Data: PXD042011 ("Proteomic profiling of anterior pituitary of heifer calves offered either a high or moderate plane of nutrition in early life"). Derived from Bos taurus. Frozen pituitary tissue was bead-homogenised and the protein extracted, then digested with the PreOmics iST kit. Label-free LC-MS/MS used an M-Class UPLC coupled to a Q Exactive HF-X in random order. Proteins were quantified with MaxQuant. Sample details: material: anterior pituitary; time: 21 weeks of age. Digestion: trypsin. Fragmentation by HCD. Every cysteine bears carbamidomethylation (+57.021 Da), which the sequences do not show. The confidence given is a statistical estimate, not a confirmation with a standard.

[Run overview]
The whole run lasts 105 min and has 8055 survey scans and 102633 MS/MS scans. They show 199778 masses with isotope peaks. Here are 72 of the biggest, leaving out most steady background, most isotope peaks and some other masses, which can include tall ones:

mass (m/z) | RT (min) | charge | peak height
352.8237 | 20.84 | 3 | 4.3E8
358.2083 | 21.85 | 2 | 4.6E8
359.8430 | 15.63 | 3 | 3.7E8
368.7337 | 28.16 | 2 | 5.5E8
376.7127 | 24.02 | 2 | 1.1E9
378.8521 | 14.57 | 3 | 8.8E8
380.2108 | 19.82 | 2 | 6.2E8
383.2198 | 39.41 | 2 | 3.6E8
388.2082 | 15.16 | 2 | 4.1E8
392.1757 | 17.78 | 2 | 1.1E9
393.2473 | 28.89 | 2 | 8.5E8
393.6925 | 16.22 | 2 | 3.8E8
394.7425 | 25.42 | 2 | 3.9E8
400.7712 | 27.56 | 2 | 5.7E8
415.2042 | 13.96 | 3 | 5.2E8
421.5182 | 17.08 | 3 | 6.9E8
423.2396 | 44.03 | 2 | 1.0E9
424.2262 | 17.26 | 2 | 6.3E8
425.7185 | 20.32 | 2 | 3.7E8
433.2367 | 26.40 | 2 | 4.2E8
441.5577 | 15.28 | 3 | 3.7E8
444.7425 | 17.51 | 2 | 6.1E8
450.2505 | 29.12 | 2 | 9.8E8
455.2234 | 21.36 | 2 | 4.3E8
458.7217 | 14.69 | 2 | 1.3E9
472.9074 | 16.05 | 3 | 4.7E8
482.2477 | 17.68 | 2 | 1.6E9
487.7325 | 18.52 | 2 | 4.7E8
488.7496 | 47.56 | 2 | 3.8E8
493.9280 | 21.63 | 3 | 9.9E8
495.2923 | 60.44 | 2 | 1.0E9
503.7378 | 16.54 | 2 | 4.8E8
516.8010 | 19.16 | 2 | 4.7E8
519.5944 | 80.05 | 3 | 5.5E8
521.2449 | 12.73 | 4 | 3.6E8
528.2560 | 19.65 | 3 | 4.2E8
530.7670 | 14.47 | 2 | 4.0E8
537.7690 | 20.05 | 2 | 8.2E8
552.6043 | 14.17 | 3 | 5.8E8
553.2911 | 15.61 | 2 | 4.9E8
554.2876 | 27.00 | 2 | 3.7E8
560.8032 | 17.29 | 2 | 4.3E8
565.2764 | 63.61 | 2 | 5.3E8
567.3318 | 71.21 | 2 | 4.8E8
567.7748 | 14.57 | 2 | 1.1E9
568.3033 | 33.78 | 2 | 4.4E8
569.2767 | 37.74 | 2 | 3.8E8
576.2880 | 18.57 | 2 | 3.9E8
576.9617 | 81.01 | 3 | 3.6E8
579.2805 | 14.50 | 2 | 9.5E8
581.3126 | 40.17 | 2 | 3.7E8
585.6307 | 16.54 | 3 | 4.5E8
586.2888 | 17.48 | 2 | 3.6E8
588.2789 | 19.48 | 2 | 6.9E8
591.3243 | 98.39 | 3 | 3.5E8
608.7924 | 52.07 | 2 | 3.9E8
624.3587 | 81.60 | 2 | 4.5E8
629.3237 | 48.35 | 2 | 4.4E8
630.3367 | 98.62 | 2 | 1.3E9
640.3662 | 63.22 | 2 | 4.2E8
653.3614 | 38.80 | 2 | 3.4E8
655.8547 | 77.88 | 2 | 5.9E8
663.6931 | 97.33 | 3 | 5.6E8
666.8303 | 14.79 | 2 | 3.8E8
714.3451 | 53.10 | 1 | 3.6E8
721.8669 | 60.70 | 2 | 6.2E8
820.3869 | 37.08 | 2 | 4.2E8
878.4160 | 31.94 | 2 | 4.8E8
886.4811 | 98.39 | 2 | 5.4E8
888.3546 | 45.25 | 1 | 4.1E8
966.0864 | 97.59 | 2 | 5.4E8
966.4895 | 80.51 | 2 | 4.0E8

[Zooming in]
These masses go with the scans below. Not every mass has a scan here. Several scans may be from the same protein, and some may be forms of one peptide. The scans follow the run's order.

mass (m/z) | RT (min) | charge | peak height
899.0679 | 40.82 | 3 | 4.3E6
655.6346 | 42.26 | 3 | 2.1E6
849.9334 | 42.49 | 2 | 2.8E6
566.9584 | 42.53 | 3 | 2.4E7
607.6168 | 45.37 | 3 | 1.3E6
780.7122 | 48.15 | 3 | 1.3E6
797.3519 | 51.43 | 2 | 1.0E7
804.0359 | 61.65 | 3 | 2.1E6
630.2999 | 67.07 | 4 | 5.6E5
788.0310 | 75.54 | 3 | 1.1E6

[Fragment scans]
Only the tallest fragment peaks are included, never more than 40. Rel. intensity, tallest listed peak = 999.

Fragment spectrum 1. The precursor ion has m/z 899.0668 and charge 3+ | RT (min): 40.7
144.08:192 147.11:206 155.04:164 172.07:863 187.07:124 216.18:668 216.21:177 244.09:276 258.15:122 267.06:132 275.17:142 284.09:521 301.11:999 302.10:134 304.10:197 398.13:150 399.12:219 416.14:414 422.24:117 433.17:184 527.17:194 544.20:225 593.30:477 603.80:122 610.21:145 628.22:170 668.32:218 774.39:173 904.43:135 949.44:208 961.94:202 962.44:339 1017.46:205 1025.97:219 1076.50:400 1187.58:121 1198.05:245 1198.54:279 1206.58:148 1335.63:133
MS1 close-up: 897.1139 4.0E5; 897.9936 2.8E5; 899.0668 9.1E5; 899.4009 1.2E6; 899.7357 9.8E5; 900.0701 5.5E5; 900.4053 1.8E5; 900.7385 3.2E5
Best match: NGEDQTQDMELVETRPSGDGNFQK
Match confidence: 0.99
Annotated peaks:
| m/z | ion |
|---|---|
| 144.08 | a2 |
| 147.11 | y1 |
| 155.04 | b2-NH3 |
| 172.07 | b2 |
| 187.07 | GE internal |
| 244.09 | DQ internal |
| 258.15 | y2-NH3 |
| 275.17 | y2 |
| 284.09 | b3-NH3 |
| 301.11 | b3 |
| 302.10 | GED internal |
| 398.13 | b4-H2O |
| 399.12 | b4-NH3 |
| 416.14 | b4 |
| 422.24 | y3 |
| 527.17 | b5-NH3 |
| 544.20 | b5 |
| 593.30 | y5 |
| 603.80 | y11^2+ |
| 628.22 | b6-NH3 |
| 668.32 | y12^2+ |
| 774.39 | y14^2+ |
| 904.43 | y16^2+ |
| 949.44 | y9 |
| 961.94 | y17^2+ |
| 962.44 | y17^2+ 13C |
| 1017.46 | y18-NH3^2+ |
| 1025.97 | y18^2+ |
| 1076.50 | y19^2+ |
| 1198.05 | y21^2+ |
| 1206.58 | y11 |
| 1335.63 | y12 |

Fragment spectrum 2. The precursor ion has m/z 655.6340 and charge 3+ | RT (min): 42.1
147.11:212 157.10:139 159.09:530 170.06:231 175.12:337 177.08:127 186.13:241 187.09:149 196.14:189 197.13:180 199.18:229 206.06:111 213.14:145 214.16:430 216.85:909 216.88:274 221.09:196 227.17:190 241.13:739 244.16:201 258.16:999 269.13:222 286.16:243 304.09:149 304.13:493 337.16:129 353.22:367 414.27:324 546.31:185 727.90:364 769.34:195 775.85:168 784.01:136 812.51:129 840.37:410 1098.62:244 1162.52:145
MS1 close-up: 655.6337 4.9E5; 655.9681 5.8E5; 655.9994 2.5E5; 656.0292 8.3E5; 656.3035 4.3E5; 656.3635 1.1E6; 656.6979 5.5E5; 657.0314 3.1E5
Best match: WVEQEGPEYWDRNTR
Match confidence: 0.90
Annotated peaks:
| m/z | ion |
|---|---|
| 159.09 | immonium W |
| 175.12 | y1 |
| 258.16 | a2 |
| 286.16 | b2 |
| 546.31 | y4 |
| 775.85 | y12^2+ |
| 840.37 | y13^2+ |

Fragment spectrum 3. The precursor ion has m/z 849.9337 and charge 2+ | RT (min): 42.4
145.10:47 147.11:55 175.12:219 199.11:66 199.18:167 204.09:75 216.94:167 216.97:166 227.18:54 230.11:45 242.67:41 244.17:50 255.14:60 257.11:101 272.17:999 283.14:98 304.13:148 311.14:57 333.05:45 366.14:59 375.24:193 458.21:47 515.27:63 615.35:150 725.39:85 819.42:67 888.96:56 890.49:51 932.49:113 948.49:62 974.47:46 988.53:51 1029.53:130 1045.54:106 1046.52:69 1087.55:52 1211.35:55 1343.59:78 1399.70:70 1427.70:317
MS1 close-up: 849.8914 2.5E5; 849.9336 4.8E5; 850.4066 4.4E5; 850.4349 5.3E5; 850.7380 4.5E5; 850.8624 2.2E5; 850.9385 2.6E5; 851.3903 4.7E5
Best match: YFYTGVSRPGLGEPR
Match confidence: 0.90
Annotated peaks:
| m/z | ion |
|---|---|
| 175.12 | y1 |
| 255.14 | y2-NH3 |
| 272.17 | y2 |
| 283.14 | a2 |
| 311.14 | b2 |
| 725.39 | y7 |
| 974.47 | b8 |
| 1399.70 | a13 |
| 1427.70 | b13 |

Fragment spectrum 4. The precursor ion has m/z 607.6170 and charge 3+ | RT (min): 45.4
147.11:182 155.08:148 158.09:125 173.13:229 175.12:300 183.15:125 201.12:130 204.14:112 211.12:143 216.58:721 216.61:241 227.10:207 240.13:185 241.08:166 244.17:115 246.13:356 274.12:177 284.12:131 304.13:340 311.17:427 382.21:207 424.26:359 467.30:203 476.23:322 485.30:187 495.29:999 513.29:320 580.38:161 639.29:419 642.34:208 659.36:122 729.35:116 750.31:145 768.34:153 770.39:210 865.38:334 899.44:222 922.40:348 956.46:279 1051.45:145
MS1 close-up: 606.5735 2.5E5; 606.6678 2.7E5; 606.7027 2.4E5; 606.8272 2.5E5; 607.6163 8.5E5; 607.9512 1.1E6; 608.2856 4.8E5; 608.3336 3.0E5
Best match: ARWVEQEGPEYWDR
Match confidence: 0.99
Annotated peaks:
| m/z | ion |
|---|---|
| 155.08 | GP internal |
| 158.09 | y1-NH3 |
| 175.12 | y1 |
| 211.12 | b2-NH3 |
| 227.10 | PE internal |
| 284.12 | EGP internal |
| 476.23 | y3 |
| 513.29 | b4 |
| 639.29 | y4 |
| 642.34 | b5 |
| 768.34 | y5 |
| 770.39 | b6 |
| 865.38 | y6 |
| 899.44 | b7 |
| 922.40 | y7 |
| 956.46 | b8 |
| 1051.45 | y8 |

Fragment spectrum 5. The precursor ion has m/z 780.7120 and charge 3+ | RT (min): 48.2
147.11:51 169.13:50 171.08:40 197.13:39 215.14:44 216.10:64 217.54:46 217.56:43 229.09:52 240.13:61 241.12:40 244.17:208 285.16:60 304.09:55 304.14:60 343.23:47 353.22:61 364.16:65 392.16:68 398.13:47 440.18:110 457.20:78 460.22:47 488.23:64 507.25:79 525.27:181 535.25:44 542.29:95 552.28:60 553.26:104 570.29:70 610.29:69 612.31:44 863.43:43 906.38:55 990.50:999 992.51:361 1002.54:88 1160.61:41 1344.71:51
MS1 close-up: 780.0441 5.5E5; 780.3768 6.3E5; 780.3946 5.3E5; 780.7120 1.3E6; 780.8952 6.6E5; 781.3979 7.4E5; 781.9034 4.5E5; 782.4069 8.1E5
Best match: GGNYIQASGSDSAQGSDVSLTVPK at M+2
Match confidence: 0.90
Annotated peaks:
| m/z | ion |
|---|---|
| 147.11 | y1 |
| 229.09 | b3 |
| 244.17 | y2 |
| 343.23 | y3 |
| 364.16 | a4 |
| 392.16 | b4 |
| 1002.54 | y10 |

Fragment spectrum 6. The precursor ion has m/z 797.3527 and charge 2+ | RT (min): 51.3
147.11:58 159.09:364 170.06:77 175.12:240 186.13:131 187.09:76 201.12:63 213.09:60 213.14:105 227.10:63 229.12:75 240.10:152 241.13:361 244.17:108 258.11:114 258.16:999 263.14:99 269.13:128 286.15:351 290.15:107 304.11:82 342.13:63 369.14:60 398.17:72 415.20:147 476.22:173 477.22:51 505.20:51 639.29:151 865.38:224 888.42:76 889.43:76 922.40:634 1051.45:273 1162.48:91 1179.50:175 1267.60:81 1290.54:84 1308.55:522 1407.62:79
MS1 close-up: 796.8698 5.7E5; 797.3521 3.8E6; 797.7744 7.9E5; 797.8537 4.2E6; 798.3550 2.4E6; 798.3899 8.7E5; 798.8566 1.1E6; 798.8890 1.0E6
Against scan 4, the neutral mass is about 227.14 Da lighter. The peaks in common include that scan's y1, y3, y4, y6, y7 and y8. Shifted by that mass: scan 4's b4 to 286.15 (b2 here), b5 to 415.20 (b3 here).
Best match: WVEQEGPEYWDR
Match confidence: 0.99
Annotated peaks:
| m/z | ion |
|---|---|
| 159.09 | immonium W |
| 175.12 | y1 |
| 201.12 | VE-CO internal |
| 227.10 | PE internal |
| 229.12 | VE internal |
| 258.16 | a2 |
| 286.15 | b2 |
| 290.15 | y2 |
| 415.20 | b3 |
| 476.22 | y3 |
| 639.29 | y4 |
| 865.38 | y6 |
| 922.40 | y7 |
| 1051.45 | y8 |
| 1162.48 | y9-NH3 |
| 1179.50 | y9 |
| 1290.54 | y10-H2O |
| 1308.55 | y10 |
| 1407.62 | y11 |

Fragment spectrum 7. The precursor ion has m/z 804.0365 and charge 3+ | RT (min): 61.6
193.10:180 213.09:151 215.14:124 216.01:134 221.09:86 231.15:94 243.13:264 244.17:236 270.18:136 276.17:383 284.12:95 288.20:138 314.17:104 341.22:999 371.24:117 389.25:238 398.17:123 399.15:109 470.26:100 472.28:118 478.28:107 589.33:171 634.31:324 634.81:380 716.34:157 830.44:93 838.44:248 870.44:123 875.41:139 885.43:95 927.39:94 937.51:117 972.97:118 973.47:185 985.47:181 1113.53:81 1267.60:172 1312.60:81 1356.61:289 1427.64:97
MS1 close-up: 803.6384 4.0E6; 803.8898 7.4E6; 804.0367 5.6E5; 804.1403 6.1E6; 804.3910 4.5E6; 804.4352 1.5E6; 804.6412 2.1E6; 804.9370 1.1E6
Best match: GYEQYGYDGRDYIALNEDLR
Match confidence: 0.40
Runners-up: GYEQYGYDGRDYLALNEDLR (prob. 0.20)
Annotated peaks (top candidate):
| m/z | ion |
|---|---|
| 193.10 | a2 |
| 221.09 | b2 |
| 288.20 | y2 |
| 830.44 | y7 |
| 885.43 | y15^2+ |

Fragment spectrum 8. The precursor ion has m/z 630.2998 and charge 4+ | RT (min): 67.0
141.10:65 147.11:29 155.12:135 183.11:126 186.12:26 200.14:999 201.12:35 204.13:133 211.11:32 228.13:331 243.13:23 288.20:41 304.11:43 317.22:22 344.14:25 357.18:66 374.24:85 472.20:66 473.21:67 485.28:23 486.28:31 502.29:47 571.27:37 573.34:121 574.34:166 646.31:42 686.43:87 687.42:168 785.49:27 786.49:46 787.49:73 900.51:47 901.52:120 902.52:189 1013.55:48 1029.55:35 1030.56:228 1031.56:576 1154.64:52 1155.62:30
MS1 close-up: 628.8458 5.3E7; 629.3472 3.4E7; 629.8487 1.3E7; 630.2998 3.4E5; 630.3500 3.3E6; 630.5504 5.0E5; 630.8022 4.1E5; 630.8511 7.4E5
Best match: RGFMQDAYDGRDYLALNEDLR
Match confidence: 0.30
Runners-up: RGFMQDAYDGRDYIALNEDLR (prob. 0.30)
Annotated peaks (top candidate):
| m/z | ion |
|---|---|
| 288.20 | y2 |
| 646.31 | y5 |
Probable co-eluting peptide: NIEDVIAQGIGK, 2+, precursor 628.85. Ions: y1 147.11, y2 204.13, b2 228.13, y3 317.22, b3 357.18, y4 374.24, b4 472.20, y5 502.29, b5 571.27, y8 785.49, y9 900.51, y10 1029.55

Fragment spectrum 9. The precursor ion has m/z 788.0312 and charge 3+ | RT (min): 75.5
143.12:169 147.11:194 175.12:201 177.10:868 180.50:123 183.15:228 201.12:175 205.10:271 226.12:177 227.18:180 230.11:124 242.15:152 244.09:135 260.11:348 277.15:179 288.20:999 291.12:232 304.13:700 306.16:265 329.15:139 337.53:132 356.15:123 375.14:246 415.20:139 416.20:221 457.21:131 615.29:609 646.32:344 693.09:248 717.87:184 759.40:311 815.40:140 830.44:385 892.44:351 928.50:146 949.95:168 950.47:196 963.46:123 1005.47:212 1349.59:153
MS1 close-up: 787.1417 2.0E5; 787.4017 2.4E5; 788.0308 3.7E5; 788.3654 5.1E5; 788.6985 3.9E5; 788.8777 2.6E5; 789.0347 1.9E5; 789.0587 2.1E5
Best match: GFMQDAYDGRDYLALNEDLR
Match confidence: 0.45
Runners-up: GFMQDAYDGRDYIALNEDLR (prob. 0.45)
Annotated peaks (top candidate):
| m/z | ion |
|---|---|
| 175.12 | y1 |
| 177.10 | a2 |
| 205.10 | b2 |
| 244.09 | QD internal |
| 260.11 | MQ internal |
| 277.15 | YL internal |
| 288.20 | y2 |
| 375.14 | MQD internal |
| 646.32 | y5 |
| 717.87 | y12^2+ |
| 759.40 | y6 |
| 830.44 | y7 |
| 892.44 | y15^2+ |
| 949.95 | y16^2+ |
| 1005.47 | y17-NH3^2+ |

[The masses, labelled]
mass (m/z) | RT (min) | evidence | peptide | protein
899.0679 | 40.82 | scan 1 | NGEDQTQDMELVETRPSGDGNFQK | MHC class I antigen (A0A7S6NKN5)
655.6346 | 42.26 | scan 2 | WVEQEGPEYWDRNTR | MHC class I antigen (A0A7S6NKN5)
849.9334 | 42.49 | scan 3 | YFYTGVSRPGLGEPR | MHC class I antigen (A0A7S6NKN5)
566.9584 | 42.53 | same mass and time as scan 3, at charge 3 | YFYTGVSRPGLGEPR | MHC class I antigen (A0A7S6NKN5)
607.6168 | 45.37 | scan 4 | ARWVEQEGPEYWDR | MHC class I antigen (A0A7S6NKN5)
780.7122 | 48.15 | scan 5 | GGNYIQASGSDSAQGSDVSLTVPK at M+2 | a variant or close relative of MHC class I antigen (A0A7S6NKN5)
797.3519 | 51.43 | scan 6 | WVEQEGPEYWDR | MHC class I antigen (A0A7S6NKN5)
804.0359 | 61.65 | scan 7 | GYEQYGYDGRDYIALNEDLR (only a guess) | MHC class I antigen (A0A7S6NKN5), if the peptide is right
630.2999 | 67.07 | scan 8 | RGFMQDAYDGRDYLALNEDLR (only a guess) | a variant or close relative of MHC class I antigen (A0A7S6NKN5), if the peptide is right
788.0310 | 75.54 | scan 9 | GFMQDAYDGRDYLALNEDLR (I or L uncertain) | a variant or close relative of MHC class I antigen (A0A7S6NKN5)

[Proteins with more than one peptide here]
- Scans 1, 2, 3, 4, 5, 6 and 9: 7 peptides of MHC class I antigen (A0A7S6NKN5) or of its close relatives. Scans 7 and 8 may belong here too.